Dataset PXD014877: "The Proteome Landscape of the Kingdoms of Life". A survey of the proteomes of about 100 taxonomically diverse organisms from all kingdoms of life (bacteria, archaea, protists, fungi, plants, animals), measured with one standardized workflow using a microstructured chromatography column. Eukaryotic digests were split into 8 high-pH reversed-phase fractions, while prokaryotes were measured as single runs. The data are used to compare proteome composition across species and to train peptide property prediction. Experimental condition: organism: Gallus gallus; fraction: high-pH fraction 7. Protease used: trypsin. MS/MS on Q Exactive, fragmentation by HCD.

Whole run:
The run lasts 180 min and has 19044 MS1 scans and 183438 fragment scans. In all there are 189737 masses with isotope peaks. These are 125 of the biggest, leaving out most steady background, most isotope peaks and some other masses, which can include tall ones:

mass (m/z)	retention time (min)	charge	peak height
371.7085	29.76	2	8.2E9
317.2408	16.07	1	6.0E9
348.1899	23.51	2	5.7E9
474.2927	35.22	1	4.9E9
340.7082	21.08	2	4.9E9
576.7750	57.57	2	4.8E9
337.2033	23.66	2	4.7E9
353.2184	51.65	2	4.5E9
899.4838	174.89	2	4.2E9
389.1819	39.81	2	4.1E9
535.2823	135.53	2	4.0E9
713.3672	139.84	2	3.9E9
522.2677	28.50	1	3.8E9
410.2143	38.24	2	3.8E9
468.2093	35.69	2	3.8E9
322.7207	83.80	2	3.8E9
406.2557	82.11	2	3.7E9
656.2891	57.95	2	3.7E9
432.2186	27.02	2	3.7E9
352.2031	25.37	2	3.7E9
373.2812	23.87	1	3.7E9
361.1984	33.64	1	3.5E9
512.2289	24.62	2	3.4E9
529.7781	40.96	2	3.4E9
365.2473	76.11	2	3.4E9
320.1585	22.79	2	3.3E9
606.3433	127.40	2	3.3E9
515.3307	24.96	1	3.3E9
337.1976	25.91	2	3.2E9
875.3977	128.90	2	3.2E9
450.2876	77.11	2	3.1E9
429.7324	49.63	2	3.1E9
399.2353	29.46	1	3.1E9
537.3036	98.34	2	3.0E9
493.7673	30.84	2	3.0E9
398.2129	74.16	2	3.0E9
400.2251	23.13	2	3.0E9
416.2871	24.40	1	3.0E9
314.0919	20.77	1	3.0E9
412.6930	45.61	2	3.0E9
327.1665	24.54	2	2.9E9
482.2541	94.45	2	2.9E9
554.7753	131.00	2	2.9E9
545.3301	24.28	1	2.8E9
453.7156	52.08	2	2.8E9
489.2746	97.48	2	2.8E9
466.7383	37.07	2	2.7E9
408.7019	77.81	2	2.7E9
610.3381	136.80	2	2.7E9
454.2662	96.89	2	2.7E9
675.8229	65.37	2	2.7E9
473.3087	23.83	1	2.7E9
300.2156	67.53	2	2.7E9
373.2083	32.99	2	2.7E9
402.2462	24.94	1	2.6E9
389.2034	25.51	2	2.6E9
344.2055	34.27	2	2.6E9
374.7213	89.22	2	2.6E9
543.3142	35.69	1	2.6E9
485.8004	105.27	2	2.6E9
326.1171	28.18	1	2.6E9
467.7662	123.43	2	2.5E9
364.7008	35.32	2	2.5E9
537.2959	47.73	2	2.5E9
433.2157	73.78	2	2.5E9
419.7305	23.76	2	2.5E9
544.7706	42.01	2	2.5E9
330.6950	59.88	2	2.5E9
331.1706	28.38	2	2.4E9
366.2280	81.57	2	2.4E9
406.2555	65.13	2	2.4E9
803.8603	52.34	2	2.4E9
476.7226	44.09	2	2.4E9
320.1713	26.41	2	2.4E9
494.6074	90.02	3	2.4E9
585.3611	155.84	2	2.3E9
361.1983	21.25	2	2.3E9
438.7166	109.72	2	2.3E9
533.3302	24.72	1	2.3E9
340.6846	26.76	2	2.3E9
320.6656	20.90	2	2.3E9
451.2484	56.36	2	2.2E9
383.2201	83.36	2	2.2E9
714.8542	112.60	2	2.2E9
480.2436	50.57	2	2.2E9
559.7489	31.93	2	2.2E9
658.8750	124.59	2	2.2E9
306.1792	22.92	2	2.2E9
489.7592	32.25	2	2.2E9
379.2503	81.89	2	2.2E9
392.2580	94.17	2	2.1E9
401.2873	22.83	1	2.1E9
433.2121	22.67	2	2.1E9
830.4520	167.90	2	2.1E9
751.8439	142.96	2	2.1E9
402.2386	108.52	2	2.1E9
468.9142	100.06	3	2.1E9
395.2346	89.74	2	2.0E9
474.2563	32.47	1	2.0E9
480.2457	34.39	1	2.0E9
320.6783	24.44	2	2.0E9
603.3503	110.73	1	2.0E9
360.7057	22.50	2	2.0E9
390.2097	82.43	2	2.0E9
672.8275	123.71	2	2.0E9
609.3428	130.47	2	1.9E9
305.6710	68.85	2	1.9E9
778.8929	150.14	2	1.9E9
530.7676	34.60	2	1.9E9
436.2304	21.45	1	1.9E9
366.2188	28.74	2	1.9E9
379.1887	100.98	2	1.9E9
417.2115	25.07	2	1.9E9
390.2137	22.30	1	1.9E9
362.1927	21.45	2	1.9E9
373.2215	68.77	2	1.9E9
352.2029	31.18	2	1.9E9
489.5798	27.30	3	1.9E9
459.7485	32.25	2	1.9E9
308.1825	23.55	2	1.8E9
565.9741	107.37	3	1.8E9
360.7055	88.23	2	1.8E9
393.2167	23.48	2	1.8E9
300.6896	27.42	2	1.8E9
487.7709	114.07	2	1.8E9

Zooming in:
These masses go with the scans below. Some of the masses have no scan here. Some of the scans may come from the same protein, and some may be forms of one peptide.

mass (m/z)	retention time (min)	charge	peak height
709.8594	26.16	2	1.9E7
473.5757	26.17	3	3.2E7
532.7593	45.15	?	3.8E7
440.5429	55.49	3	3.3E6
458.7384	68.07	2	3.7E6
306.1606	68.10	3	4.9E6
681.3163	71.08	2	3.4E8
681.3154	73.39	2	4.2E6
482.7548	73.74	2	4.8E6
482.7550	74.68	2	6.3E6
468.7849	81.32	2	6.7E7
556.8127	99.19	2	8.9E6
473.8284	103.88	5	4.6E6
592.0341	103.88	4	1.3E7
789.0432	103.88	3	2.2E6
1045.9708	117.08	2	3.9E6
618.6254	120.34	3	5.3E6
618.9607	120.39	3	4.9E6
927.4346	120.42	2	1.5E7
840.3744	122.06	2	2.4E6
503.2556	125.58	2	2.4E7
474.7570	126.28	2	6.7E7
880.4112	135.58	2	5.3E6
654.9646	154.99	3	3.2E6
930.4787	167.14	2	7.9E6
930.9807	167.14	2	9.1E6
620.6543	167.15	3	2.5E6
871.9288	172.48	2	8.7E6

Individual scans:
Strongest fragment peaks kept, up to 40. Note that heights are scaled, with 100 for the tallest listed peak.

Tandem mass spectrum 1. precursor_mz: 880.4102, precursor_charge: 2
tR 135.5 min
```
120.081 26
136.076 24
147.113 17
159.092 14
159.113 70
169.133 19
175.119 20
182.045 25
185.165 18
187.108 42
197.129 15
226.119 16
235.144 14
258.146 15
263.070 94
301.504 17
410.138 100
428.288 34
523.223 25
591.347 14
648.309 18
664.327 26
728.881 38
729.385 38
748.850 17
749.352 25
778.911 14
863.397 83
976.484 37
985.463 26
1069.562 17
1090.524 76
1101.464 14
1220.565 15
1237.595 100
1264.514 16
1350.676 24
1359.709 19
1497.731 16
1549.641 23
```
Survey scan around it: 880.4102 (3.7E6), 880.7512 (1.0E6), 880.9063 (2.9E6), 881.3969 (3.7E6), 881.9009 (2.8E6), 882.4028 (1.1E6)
Candidates, best first:
* DM[Oxidation]FLFNINTSNQGSR, probability 99%
From: PH domain-containing protein (A0A8V1A8K7)
What each peak is:
410.138: b3
1237.595: y11
263.070: b2
863.397: y8
1090.524: y10
976.484: y9
120.081: imm F
523.223: b4
749.352: y7
1350.676: y12
175.119: y1
648.309: y6
1220.565: y11-NH3

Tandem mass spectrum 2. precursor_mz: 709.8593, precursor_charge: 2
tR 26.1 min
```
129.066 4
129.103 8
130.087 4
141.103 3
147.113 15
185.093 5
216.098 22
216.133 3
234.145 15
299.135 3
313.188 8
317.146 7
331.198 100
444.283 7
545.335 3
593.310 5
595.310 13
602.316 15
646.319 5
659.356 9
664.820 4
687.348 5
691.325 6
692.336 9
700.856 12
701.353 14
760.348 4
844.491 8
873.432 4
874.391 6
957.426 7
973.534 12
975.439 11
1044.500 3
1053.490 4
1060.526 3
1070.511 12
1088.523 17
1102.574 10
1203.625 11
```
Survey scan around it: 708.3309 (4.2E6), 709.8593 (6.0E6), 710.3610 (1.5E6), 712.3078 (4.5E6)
Candidates, best first:
* TNTEEK[Carbamidomethyl]NTLPSK, probability 90%
From: Thymosin beta 15B (TMSB15B, A0A8V0YXN6)
What each peak is:
331.198: y3
216.098: b2
1088.523: b9
147.113: y1
234.145: y2
602.316: y10^2
701.353: parent-NH3^2
700.856: parent-H2O^2
1070.511: b9-H2O
973.534: y8
1203.625: y10
975.439: b8
1102.574: y9
844.491: y7
313.188: y3-H2O
129.103: y1-H2O
444.283: y4
957.426: b8-H2O
317.146: b3
874.391: b7
185.093: PS internal
593.310: y10-H2O^2
130.087: y1-NH3
760.348: b6
299.135: b3-H2O
216.133: y2-H2O
1060.526: a9
545.335: y5

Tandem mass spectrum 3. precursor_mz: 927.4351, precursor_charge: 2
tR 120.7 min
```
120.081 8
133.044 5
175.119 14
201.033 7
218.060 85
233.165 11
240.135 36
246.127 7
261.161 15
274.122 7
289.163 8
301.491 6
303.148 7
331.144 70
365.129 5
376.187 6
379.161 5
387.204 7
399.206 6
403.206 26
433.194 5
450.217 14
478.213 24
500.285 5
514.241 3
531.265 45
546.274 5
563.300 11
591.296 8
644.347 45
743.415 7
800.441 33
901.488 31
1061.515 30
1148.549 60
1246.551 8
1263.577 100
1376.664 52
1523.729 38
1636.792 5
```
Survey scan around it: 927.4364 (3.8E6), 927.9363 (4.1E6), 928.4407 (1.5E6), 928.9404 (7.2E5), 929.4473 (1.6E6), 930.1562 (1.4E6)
Candidates, best first:
* GC[Carbamidomethyl]IFLDSC[Carbamidomethyl]TGVIQNNR, probability 99%
From: PH domain-containing protein (A0A8V1A8K7)
What each peak is:
1263.577: y11
218.060: b2
331.144: b3
1148.549: y10
1376.664: y12
644.347: y5
531.265: y4
1523.729: y13
800.441: y7
901.488: y8
1061.515: y9
403.206: y3
478.213: b4
261.161: IF internal
175.119: y1
450.217: a4
563.300: a5
233.165: IF-CO internal
1246.551: y11-NH3
591.296: b5
120.081: imm F
289.163: y2
743.415: y6
246.127: C[Carbamidomethyl]I-CO internal
274.122: C[Carbamidomethyl]I internal
303.148: a3
376.187: FLD internal
133.044: imm C(cam)
514.241: y4-NH3

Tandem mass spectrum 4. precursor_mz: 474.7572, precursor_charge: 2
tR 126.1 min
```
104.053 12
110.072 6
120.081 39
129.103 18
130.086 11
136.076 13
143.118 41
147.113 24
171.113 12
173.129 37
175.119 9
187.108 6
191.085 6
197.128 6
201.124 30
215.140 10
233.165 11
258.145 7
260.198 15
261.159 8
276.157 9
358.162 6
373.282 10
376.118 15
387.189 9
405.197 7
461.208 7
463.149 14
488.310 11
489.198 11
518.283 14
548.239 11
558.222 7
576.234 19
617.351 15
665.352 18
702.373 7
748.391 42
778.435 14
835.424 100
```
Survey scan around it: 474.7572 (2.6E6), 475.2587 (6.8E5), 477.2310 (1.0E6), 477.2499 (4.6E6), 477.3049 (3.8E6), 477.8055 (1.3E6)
Candidates, best first:
* ISMEDLIK, probability 99%
From: PH domain-containing protein (A0A8V1A8K7)
What each peak is:
835.424: y7
748.391: y6
173.129: a2
201.124: b2
147.113: y1
576.234: b5
129.103: y1-H2O
260.198: y2
376.118: MED internal
617.351: y5
463.149: SMED internal
104.053: imm M
488.310: y4
548.239: a5
130.086: y1-NH3
373.282: y3
558.222: b5-H2O
461.208: b4
358.162: EDL internal

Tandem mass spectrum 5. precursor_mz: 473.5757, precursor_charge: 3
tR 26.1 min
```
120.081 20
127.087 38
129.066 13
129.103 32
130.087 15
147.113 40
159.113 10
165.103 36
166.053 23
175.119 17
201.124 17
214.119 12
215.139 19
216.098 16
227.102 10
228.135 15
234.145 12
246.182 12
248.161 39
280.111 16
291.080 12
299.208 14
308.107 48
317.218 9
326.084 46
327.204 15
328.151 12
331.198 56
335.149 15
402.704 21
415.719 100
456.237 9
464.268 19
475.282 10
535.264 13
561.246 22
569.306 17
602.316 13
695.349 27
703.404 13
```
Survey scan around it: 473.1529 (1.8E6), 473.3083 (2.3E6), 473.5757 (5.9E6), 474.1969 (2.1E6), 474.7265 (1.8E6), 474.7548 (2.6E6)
Candidates, best first:
* TNTEEK[Carbamidomethyl]NTLPSK, probability 35%
* none of these, probability 65%
From: Thymosin beta 15B (TMSB15B, A0A8V0YXN6), if the peptide is right
What each peak is:
331.198: y3
147.113: y1
129.103: y1-H2O
216.098: b2
130.087: y1-NH3
602.316: y10^2
234.145: y2

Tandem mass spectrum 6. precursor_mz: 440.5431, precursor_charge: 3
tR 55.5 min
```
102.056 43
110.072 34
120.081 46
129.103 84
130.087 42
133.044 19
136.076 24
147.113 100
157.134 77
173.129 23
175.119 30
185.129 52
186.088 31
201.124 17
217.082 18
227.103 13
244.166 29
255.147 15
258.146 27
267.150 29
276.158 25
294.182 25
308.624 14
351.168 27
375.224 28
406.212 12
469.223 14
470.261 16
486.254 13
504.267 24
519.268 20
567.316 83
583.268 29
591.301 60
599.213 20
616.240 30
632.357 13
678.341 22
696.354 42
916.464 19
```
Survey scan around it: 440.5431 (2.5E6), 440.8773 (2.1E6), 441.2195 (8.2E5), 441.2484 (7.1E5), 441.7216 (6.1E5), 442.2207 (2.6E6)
Candidates, best first:
* C[Carbamidomethyl]DKPDLSEVEK, probability 99%
From: Thymosin beta 15B (TMSB15B, A0A8V0YXN6)
What each peak is:
147.113: y1
129.103: y1-H2O
591.301: y5
102.056: imm E
130.087: y1-NH3
616.240: b5
375.224: y3
258.146: y2-H2O
276.158: y2
504.267: y4
599.213: b5-NH3
133.044: a1
916.464: y8
308.624: b5^2
486.254: y4-H2O

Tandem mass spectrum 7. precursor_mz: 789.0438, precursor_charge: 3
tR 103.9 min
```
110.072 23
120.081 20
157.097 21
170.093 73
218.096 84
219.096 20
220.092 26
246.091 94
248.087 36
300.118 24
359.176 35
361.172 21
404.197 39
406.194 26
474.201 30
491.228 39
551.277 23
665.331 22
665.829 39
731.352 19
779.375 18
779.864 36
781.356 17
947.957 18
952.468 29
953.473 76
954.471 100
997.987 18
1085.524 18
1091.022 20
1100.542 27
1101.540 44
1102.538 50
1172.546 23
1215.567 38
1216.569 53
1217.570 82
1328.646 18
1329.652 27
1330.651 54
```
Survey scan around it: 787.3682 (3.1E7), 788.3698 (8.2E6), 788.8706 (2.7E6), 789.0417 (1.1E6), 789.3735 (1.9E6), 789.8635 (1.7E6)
Candidates, best first:
* SPDATADIAHHQFTYAVMPHR, probability 60%
* none of these, probability 40%
From: Alpha-mannosidase 2C1 (MAN2C1, A0A8V0ZHZ5), if the peptide is right
What each peak is:
300.118: b3
110.072: imm H
157.097: a2
1091.022: y19^2
120.081: imm F
997.987: y17^2

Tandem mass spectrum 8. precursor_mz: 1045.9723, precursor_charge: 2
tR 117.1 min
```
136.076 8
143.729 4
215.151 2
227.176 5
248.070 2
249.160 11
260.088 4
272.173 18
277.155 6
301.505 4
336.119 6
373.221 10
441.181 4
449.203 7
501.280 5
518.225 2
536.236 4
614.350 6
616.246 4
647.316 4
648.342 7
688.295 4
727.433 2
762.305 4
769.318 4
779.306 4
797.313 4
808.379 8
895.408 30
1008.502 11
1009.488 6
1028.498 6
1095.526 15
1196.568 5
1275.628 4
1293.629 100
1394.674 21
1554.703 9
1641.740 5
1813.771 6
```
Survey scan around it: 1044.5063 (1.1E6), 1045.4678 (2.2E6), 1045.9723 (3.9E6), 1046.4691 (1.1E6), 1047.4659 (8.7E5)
Candidates, best first:
* LYGDSC[Carbamidomethyl]TPTSLSC[Carbamidomethyl]FQTPR picked at isotope +1, probability 99%
From: Alpha-mannosidase 2C1 (MAN2C1, A0A8V0ZHZ5)
What each peak is:
1293.629: y11
895.408: y7
1394.674: y12
272.173: y2
1095.526: y9
249.160: a2
1008.502: y8
373.221: y3
1554.703: y13
136.076: imm Y
808.379: y6
449.203: b4
648.342: y5
277.155: b2
1813.771: y16
336.119: YGD internal
1641.740: y14
1196.568: y10
501.280: y4
647.316: y11^2
797.313: b7
1275.628: y11-H2O
779.306: b7-H2O
536.236: b5
260.088: GDS internal
769.318: a7
248.070: SC[Carbamidomethyl] internal
518.225: b5-H2O

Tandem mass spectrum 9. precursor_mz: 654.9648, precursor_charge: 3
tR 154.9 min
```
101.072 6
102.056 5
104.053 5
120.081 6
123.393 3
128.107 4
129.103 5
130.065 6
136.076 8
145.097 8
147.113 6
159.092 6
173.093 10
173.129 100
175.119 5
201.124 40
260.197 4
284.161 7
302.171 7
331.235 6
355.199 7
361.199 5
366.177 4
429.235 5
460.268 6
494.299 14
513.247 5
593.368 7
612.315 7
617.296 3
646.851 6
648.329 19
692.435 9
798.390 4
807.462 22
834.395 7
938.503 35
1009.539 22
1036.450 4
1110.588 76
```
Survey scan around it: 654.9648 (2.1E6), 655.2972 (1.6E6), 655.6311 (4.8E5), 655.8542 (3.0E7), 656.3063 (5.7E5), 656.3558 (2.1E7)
Candidates, best first:
* EVHFVWESDGEGMVWR, probability 99%
From: Alpha-mannosidase 2C1 (MAN2C1, A0A8V0ZHZ5)
What each peak is:
201.124: a2
648.329: y5
612.315: b5
834.395: y7
460.268: y3
159.092: imm W
120.081: imm F
102.056: a1
175.119: y1
104.053: imm M
361.199: y2
513.247: b4
366.177: b3
798.390: b6
1036.450: y9
Looks chimeric with: TVTAMDVVYALK/2 at m/z 655.85, with y1 147.113, y2 260.197, b3 302.171, y3 331.235, y4 494.299, y5 593.368, y6 692.435, y7 807.462, y8 938.503, y9 1009.539, y10 1110.588

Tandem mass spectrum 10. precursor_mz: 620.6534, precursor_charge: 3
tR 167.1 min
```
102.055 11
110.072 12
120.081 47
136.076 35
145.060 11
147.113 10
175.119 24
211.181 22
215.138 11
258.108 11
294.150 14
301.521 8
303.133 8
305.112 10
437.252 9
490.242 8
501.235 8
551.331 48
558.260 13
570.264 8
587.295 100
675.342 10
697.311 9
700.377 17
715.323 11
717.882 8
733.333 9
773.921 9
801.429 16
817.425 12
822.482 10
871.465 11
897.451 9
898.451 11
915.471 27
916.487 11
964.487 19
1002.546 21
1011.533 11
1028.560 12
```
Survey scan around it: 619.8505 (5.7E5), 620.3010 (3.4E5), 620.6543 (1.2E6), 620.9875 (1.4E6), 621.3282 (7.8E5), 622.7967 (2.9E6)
Candidates, best first:
* SGSAESTLVLNTLPWER, probability 99%
From: a variant or close relative of Alpha-mannosidase 2C1 (MAN2C1, A0A8V0ZHZ5)
What each peak is:
587.295: y4
915.471: y7
175.119: y1
700.377: y5
801.429: y6
294.150: y4^2
1028.560: y8
715.323: b8-H2O
102.055: imm E
145.060: b2
898.451: y7-NH3
1011.533: y8-NH3
215.138: TL internal
733.333: b8
897.451: y7-H2O
570.264: y4-NH3
303.133: b4
490.242: y3

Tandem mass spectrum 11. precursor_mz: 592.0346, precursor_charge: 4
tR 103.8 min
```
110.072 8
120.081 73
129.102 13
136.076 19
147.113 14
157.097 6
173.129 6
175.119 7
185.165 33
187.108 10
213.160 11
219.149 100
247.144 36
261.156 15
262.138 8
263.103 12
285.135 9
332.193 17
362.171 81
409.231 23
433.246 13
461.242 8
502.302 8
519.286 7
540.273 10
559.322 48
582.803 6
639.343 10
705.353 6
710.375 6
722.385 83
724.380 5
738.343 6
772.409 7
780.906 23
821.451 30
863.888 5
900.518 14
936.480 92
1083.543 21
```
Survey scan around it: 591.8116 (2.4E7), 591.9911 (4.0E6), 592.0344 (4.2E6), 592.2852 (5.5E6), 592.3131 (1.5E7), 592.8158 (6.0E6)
Candidates, best first:
* SPDATADIAHHQFTYAVMPHR, probability 90%
From: Alpha-mannosidase 2C1 (MAN2C1, A0A8V0ZHZ5)
What each peak is:
120.081: imm F
409.231: y3
136.076: imm Y
540.273: y4
639.343: y5
110.072: imm H
175.119: y1
710.375: y6
157.097: a2
738.343: b14-NH3^2
863.888: b16^2
Looks chimeric with: VFDVYGGIANK/2 at m/z 591.81, with y1 147.113, b2 247.144, y2 261.156, y3 332.193, b3 362.171, b4 461.242, y5 502.302, y6 559.322, y7 722.385, y8 821.451, y9 936.480, y10 1083.543

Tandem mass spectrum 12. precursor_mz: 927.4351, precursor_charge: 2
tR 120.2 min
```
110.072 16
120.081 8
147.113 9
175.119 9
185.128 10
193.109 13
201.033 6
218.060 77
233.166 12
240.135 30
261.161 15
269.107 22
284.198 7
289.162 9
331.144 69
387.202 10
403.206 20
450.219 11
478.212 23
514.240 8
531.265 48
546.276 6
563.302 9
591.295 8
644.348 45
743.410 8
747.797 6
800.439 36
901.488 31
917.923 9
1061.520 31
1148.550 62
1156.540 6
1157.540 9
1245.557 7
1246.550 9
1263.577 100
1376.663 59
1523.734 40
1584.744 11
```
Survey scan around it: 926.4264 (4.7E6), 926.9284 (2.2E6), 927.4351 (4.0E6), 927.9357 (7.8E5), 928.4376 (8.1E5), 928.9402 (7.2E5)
Same precursor as scan 3. Shared peaks include that scan's y5, y7, y8, y9, y10, y11, y12 and y13.
Candidates, best first:
* GC[Carbamidomethyl]IFLDSC[Carbamidomethyl]TGVIQNNR, probability 99%
From: PH domain-containing protein (A0A8V1A8K7)
What each peak is:
1263.577: y11
218.060: b2
331.144: b3
1148.550: y10
1376.663: y12
531.265: y4
644.348: y5
1523.734: y13
800.439: y7
1061.520: y9
901.488: y8
478.212: b4
403.206: y3
261.161: IF internal
233.166: IF-CO internal
450.219: a4
1246.550: y11-NH3
175.119: y1
289.162: y2
563.302: a5
591.295: b5
120.081: imm F
514.240: y4-NH3
1245.557: y11-H2O

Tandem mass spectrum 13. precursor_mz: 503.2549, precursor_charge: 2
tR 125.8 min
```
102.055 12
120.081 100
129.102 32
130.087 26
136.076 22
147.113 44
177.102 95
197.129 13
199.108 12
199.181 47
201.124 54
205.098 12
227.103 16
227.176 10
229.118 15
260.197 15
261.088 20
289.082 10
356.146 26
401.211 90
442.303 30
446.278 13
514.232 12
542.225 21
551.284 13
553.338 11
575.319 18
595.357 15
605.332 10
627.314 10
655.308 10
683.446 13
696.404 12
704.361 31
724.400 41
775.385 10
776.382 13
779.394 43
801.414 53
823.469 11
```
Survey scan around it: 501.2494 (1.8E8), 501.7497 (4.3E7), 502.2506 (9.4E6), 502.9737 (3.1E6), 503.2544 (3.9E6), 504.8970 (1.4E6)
Candidates, best first:
* GFPEEWLK, probability 98%
From: PH domain-containing protein (A0A8V1A8K7)
What each peak is:
120.081: imm F
177.102: a2
401.211: y6^2
801.414: y6
147.113: y1
129.102: y1-H2O
704.361: y5
356.146: PEE internal
130.087: y1-NH3
542.225: b5-H2O
575.319: y4
227.103: PE internal
260.197: y2
446.278: y3
199.108: PE-CO internal
102.055: imm E
205.098: b2
655.308: PEEWL internal

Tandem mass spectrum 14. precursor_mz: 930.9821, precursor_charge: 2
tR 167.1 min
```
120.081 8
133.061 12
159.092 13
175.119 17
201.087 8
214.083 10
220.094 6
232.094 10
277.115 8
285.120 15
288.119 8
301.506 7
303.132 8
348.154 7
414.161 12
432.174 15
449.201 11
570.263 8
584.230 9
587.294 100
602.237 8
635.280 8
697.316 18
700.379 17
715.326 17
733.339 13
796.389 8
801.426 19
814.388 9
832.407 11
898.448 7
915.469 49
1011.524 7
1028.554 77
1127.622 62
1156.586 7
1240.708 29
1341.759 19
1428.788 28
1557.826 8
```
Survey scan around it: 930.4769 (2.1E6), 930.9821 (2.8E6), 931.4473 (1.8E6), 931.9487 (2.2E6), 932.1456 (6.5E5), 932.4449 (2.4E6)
Candidates, best first:
* SGSAESTLVLNTLPWER picked at isotope +1, probability 99%
From: a variant or close relative of Alpha-mannosidase 2C1 (MAN2C1, A0A8V0ZHZ5)
What each peak is:
587.294: y4
1028.554: y8
1127.622: y9
915.469: y7
1240.708: y10
1428.788: y12
1341.759: y11
801.426: y6
700.379: y5
715.326: b8-H2O
175.119: y1
432.174: b5
285.120: b4-H2O
733.339: b8
159.092: imm W
414.161: b5-H2O
832.407: b9
214.083: b3-H2O
232.094: b3
814.388: b9-H2O
602.237: b7-H2O
303.132: b4
201.087: AE internal
570.263: y4-NH3
288.119: SAE internal
1557.826: y13
898.448: y7-NH3
1011.524: y8-NH3

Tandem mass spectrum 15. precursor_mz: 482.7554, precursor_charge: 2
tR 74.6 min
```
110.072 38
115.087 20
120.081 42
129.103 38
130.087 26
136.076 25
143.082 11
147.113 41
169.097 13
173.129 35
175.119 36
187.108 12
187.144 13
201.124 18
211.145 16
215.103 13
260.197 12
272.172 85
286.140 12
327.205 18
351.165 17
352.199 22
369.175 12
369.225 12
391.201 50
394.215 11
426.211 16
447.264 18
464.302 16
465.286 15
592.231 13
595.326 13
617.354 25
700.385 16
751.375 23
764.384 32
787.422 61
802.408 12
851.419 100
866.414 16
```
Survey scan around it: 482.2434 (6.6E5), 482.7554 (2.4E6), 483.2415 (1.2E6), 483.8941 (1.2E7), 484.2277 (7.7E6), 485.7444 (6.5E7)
Relative to scan 4, the neutral mass is about 16.00 Da heavier. The peaks in common include scan 4's b2, y1, y2 and y5. Shifted by that mass: scan 4's b5 to 592.231, y6 to 764.384, y7 to 851.419.
Candidates, best first:
* ISM[Oxidation]EDLIK, probability 65%
* ISM[Oxidation]DELLK, probability 30%
More than one sequence is compatible with the scan.
From: PH domain-containing protein (A0A8V1A8K7), if the peptide is right
What each peak is for the leading candidate:
851.419: y7
787.422: y7-CH4SO
147.113: y1
129.103: y1-H2O
173.129: a2
764.384: y6
130.087: y1-NH3
617.354: y5
201.124: b2
700.385: y6-CH4SO
426.211: y7^2
592.231: b5
260.197: y2
394.215: y7-CH4SO^2

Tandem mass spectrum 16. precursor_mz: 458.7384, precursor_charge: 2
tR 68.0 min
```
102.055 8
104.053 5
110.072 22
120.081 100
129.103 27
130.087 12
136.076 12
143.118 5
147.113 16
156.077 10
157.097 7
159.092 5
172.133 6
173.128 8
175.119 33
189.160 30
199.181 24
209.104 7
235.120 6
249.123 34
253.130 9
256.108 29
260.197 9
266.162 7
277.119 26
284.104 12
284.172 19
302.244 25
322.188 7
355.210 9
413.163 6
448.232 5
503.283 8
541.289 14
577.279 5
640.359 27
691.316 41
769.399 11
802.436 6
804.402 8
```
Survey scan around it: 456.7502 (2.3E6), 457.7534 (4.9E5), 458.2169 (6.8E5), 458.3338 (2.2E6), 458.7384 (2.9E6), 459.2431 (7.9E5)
Candidates, best first:
* FEVWAHK, probability 99%
From: Alpha-mannosidase 2C1 (MAN2C1, A0A8V0ZHZ5)
What each peak is:
120.081: imm F
249.123: a2
129.103: y1-H2O
640.359: y5
277.119: b2
110.072: imm H
284.172: y2
147.113: y1
541.289: y4
130.087: y1-NH3
769.399: y6
355.210: y3
102.055: imm E
209.104: AH internal
266.162: y2-H2O
159.092: imm W

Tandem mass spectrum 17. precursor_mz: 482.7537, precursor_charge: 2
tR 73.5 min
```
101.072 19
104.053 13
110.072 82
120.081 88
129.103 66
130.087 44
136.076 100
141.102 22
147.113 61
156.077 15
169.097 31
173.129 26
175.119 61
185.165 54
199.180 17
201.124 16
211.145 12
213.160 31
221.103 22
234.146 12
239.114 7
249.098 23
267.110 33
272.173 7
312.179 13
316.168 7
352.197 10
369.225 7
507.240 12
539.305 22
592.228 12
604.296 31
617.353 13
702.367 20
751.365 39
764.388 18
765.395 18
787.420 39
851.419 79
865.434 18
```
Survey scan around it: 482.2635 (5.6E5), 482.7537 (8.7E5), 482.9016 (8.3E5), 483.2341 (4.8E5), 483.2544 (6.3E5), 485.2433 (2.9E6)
Against scan 4, the neutral mass is about 15.99 Da heavier. The peaks in common include that scan's b2, y1 and y5. Shifted by that mass: that scan's b5 to 592.228, y6 to 764.388, y7 to 851.419.
Candidates, best first:
* ISM[Oxidation]EDLIK, probability 70%
* ISM[Oxidation]DELLK, probability 30%
More than one sequence is compatible with the scan.
From: PH domain-containing protein (A0A8V1A8K7), if the peptide is right
What each peak is for the leading candidate:
851.419: y7
129.103: y1-H2O
147.113: y1
130.087: y1-NH3
787.420: y7-CH4SO
173.129: a2
764.388: y6
201.124: b2
104.053: imm M
617.353: y5
592.228: b5

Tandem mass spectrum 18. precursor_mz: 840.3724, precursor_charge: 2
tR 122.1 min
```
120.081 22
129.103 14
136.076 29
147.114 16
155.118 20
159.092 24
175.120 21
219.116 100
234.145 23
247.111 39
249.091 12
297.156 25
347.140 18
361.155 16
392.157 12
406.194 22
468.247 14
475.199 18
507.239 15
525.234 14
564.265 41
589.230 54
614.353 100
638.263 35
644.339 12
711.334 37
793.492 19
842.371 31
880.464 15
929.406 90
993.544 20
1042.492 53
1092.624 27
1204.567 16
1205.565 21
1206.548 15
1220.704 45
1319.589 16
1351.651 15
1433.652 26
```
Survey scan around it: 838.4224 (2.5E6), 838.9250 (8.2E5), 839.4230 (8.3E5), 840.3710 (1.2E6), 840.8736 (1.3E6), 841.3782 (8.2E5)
Candidates, best first:
* M[Oxidation]VNNYISMFGTGDSK, probability 99%
From: PH domain-containing protein (A0A8V1A8K7)
What each peak is:
219.116: a2
929.406: y9
1042.492: y10
564.265: y6
247.111: b2
711.334: y7
638.263: b5
842.371: y8
136.076: imm Y
1433.652: y13
297.156: b3-CH4SO
234.145: y2
406.194: y4
120.081: imm F
1205.565: y11
475.199: b4
361.155: b3
1319.589: y12
147.114: y1
507.239: y5
129.103: y1-H2O
392.157: NNY internal

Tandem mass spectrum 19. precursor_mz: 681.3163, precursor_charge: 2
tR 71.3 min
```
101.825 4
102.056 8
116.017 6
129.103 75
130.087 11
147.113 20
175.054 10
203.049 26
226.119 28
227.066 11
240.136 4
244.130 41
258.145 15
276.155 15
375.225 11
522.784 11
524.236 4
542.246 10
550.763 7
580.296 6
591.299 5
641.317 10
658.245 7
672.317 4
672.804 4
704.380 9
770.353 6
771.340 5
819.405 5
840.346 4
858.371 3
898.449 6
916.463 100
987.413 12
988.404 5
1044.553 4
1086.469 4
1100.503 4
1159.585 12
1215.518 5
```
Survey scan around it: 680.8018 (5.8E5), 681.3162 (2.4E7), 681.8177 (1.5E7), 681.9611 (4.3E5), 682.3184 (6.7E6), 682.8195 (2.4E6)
Against scan 6, the neutral mass is about 42.01 Da heavier. Recurring here: that scan's y1, y2, y3, y5 and y8. Moved by the same mass: scan 6's b5 to 658.245.
Candidates, best first:
* [Acetyl]-C[Carbamidomethyl]DKPDLSEVEK, probability 99%
From: Thymosin beta 15B (TMSB15B, A0A8V0YXN6)
What each peak is:
916.463: y8
129.103: y1-H2O
244.130: DK internal
203.049: b1
147.113: y1
258.145: y2-H2O
276.155: y2
987.413: b8
1159.585: y10
522.784: y9^2
130.087: y1-NH3
375.225: y3
542.246: PDLSE internal
175.054: a1
641.317: PDLSEV internal
704.380: y6
102.056: imm E
658.245: b5
580.296: y10^2
898.449: y8-H2O
819.405: y7
1215.518: b10
591.299: y5
771.340: b6
672.317: parent-H2O^2
1044.553: y9
1086.469: b9
840.346: b7-H2O
672.804: parent-NH3^2
858.371: b7

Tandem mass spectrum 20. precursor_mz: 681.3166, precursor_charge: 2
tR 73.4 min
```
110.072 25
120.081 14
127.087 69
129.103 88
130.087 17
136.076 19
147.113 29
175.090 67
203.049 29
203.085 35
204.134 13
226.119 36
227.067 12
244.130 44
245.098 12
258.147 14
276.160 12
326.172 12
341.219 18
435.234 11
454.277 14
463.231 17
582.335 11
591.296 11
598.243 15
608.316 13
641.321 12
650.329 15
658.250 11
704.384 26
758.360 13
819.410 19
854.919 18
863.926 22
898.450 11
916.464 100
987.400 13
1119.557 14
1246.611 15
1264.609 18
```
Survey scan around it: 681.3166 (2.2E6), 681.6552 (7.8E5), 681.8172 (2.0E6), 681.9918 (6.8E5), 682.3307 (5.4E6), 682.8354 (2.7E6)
Same precursor as scan 19, but 2 min later. Shared peaks include scan 19's b1, b5, y1, y5, y6, y7 and y8.
Candidates, best first:
* [Acetyl]-C[Carbamidomethyl]DKPDLSEVEK, probability 99%
From: Thymosin beta 15B (TMSB15B, A0A8V0YXN6)
What each peak is:
916.464: y8
129.103: y1-H2O
147.113: y1
203.049: b1
704.384: y6
819.410: y7
130.087: y1-NH3
258.147: y2-H2O
326.172: PDL internal
898.450: y8-H2O
658.250: b5
591.296: y5

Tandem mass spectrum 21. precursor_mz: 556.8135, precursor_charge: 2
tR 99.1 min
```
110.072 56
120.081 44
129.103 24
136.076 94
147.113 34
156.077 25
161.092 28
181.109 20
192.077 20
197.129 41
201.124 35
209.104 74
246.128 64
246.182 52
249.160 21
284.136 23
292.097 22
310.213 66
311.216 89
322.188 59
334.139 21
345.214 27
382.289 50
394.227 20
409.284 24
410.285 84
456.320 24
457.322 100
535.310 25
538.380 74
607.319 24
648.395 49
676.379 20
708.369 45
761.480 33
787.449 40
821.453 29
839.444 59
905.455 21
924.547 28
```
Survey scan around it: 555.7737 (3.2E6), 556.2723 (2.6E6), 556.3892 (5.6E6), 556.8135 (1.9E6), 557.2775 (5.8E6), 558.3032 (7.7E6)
Candidates, best first:
* TSYILTSSLK, probability 99%
From: Alpha-mannosidase 2C1 (MAN2C1, A0A8V0ZHZ5)
What each peak is:
136.076: imm Y
648.395: y6
147.113: y1
761.480: y7
924.547: y8
161.092: a2
535.310: y5
129.103: y1-H2O
334.139: b3-H2O

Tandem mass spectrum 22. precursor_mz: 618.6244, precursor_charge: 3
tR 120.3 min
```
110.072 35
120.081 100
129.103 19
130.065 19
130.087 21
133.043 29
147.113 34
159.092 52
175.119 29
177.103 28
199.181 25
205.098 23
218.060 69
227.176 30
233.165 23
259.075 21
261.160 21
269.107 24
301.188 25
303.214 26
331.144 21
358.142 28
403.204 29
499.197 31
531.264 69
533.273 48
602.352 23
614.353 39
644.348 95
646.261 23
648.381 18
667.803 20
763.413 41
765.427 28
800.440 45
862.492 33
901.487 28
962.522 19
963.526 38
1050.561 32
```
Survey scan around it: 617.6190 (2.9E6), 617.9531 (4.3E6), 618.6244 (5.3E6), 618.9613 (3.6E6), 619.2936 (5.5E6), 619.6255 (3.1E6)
The same neutral mass as scan 3, at another charge and at about the same time. Recurring here: scan 3's b2, b3, y1, y3, y4, y5, y7 and y8.
Candidates, best first:
* GC[Carbamidomethyl]IFLDSC[Carbamidomethyl]TGVIQNNR, probability 99%
From: PH domain-containing protein (A0A8V1A8K7)
What each peak is:
120.081: imm F
644.348: y5
531.264: y4
218.060: b2
800.440: y7
403.204: y3
133.043: imm C(cam)
175.119: y1
901.487: y8
331.144: b3

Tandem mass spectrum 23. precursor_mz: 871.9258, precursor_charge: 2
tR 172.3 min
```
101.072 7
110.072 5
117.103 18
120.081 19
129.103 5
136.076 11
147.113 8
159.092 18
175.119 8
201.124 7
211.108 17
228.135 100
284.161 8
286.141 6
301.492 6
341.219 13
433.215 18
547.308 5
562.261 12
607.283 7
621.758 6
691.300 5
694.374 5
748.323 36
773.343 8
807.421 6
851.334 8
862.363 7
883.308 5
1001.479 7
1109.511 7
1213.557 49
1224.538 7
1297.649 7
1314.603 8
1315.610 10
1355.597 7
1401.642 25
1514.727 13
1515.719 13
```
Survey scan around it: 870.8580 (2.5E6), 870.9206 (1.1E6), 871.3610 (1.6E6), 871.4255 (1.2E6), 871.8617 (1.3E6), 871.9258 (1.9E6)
Candidates, best first:
* VQISTPDC[Carbamidomethyl]FFSALEK picked at isotope +1, probability 99%
From: Alpha-mannosidase 2C1 (MAN2C1, A0A8V0ZHZ5)
What each peak is:
228.135: b2
1213.557: y10
1401.642: y12
120.081: imm F
211.108: b2-NH3
341.219: b3
1515.719: y13 iso1
1514.727: y13
1315.610: y11 iso1
147.113: y1
1314.603: y11
607.283: y10^2
1001.479: y8
201.124: IS internal
101.072: imm Q
286.141: STP internal
129.103: y1-H2O
694.374: y6
547.308: y5

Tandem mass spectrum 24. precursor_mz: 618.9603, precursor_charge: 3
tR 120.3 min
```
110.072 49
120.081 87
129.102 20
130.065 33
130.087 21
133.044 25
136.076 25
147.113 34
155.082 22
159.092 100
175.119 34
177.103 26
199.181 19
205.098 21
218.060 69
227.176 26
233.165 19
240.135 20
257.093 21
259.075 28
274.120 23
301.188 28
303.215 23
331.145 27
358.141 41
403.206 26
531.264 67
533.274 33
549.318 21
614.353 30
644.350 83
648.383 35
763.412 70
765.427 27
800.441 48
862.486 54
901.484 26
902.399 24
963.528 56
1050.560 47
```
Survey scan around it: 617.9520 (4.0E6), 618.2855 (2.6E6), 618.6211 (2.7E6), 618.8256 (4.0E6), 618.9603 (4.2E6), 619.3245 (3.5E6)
Candidates, best first:
* GC[Carbamidomethyl]IFLDSC[Carbamidomethyl]TGVIQNNR picked at isotope +1, probability 99%
From: PH domain-containing protein (A0A8V1A8K7)
What each peak is:
120.081: imm F
644.350: y5
218.060: b2
531.264: y4
800.441: y7
175.119: y1
331.145: b3
901.484: y8
403.206: y3
133.044: imm C(cam)

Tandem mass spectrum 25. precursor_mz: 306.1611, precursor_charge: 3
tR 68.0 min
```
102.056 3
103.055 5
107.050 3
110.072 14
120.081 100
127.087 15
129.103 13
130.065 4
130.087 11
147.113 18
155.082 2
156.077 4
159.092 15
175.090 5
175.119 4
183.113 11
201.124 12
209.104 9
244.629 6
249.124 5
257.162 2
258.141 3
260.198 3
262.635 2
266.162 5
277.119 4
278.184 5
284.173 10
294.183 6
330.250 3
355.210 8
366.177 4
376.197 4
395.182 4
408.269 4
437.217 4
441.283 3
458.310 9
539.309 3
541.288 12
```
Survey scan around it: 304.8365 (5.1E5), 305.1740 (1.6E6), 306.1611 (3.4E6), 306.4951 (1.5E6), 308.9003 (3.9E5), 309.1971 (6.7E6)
The same neutral mass as scan 16, in a different charge state and at about the same time. The peaks in common include scan 16's b2, y1, y2, y3 and y4.
Candidates, best first:
* FEVWAHK, probability 99%
From: Alpha-mannosidase 2C1 (MAN2C1, A0A8V0ZHZ5)
What each peak is:
120.081: imm F
147.113: y1
159.092: imm W
110.072: imm H
129.103: y1-H2O
541.288: y4
130.087: y1-NH3
284.173: y2
209.104: AH internal
355.210: y3
249.124: a2
266.162: y2-H2O
395.182: WAH internal
376.197: y6-H2O^2
277.119: b2
102.056: imm E
262.635: y4-NH3^2

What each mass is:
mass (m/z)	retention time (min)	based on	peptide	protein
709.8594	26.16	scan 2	TNTEEK[Carbamidomethyl]NTLPSK	TMSB15B
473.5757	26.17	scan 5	TNTEEK[Carbamidomethyl]NTLPSK (only a guess)	TMSB15B, if the peptide is right
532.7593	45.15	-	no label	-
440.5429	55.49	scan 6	C[Carbamidomethyl]DKPDLSEVEK	TMSB15B
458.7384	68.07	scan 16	FEVWAHK	MAN2C1
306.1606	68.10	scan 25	FEVWAHK	MAN2C1
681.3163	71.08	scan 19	[Acetyl]-C[Carbamidomethyl]DKPDLSEVEK	TMSB15B
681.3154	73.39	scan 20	[Acetyl]-C[Carbamidomethyl]DKPDLSEVEK	TMSB15B
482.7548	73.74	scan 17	ISM[Oxidation]EDLIK (uncertain)	PH domain-containing protein (A0A8V1A8K7), if the peptide is right
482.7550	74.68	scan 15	ISM[Oxidation]EDLIK (uncertain)	PH domain-containing protein (A0A8V1A8K7), if the peptide is right
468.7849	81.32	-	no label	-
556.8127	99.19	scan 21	TSYILTSSLK	MAN2C1
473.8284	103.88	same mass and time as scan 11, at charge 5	SPDATADIAHHQFTYAVMPHR	MAN2C1
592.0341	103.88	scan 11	SPDATADIAHHQFTYAVMPHR	MAN2C1
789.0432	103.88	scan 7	SPDATADIAHHQFTYAVMPHR (uncertain)	MAN2C1, if the peptide is right
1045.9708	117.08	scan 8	LYGDSC[Carbamidomethyl]TPTSLSC[Carbamidomethyl]FQTPR picked at isotope +1	MAN2C1
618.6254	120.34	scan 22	GC[Carbamidomethyl]IFLDSC[Carbamidomethyl]TGVIQNNR	PH domain-containing protein (A0A8V1A8K7)
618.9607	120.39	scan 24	GC[Carbamidomethyl]IFLDSC[Carbamidomethyl]TGVIQNNR picked at isotope +1	PH domain-containing protein (A0A8V1A8K7)
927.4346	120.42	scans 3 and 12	GC[Carbamidomethyl]IFLDSC[Carbamidomethyl]TGVIQNNR	PH domain-containing protein (A0A8V1A8K7)
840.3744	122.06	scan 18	M[Oxidation]VNNYISMFGTGDSK	PH domain-containing protein (A0A8V1A8K7)
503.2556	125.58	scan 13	GFPEEWLK	PH domain-containing protein (A0A8V1A8K7)
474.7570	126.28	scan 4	ISMEDLIK	PH domain-containing protein (A0A8V1A8K7)
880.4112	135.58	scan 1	DM[Oxidation]FLFNINTSNQGSR	PH domain-containing protein (A0A8V1A8K7)
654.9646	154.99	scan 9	EVHFVWESDGEGMVWR	MAN2C1
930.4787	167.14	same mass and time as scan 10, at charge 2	SGSAESTLVLNTLPWER	a variant or close relative of MAN2C1
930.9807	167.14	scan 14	SGSAESTLVLNTLPWER picked at isotope +1	a variant or close relative of MAN2C1
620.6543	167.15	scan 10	SGSAESTLVLNTLPWER	a variant or close relative of MAN2C1
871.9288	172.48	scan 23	VQISTPDC[Carbamidomethyl]FFSALEK picked at isotope +1	MAN2C1

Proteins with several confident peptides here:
- Scans 1, 3, 4, 12, 13, 18, 22 and 24: 5 peptides of PH domain-containing protein (A0A8V1A8K7). These scans cover residues 233-248, 478-485, 585-592, 619-633 and 767-781 of its 842 residues. Scans 15 and 17 may belong here too.
- Scans 2, 6, 19 and 20: 2 peptides of Thymosin beta 15B (TMSB15B, A0A8V0YXN6). These scans cover residues 150-160 and 169-180 of its 193 residues. Scan 5 may belong here too.
- Scans 8, 9, 10, 11, 14, 16, 21, 23 and 25: 7 peptides of Alpha-mannosidase 2C1 (MAN2C1, A0A8V0ZHZ5) or of its close relatives. Scan 7 may belong here too.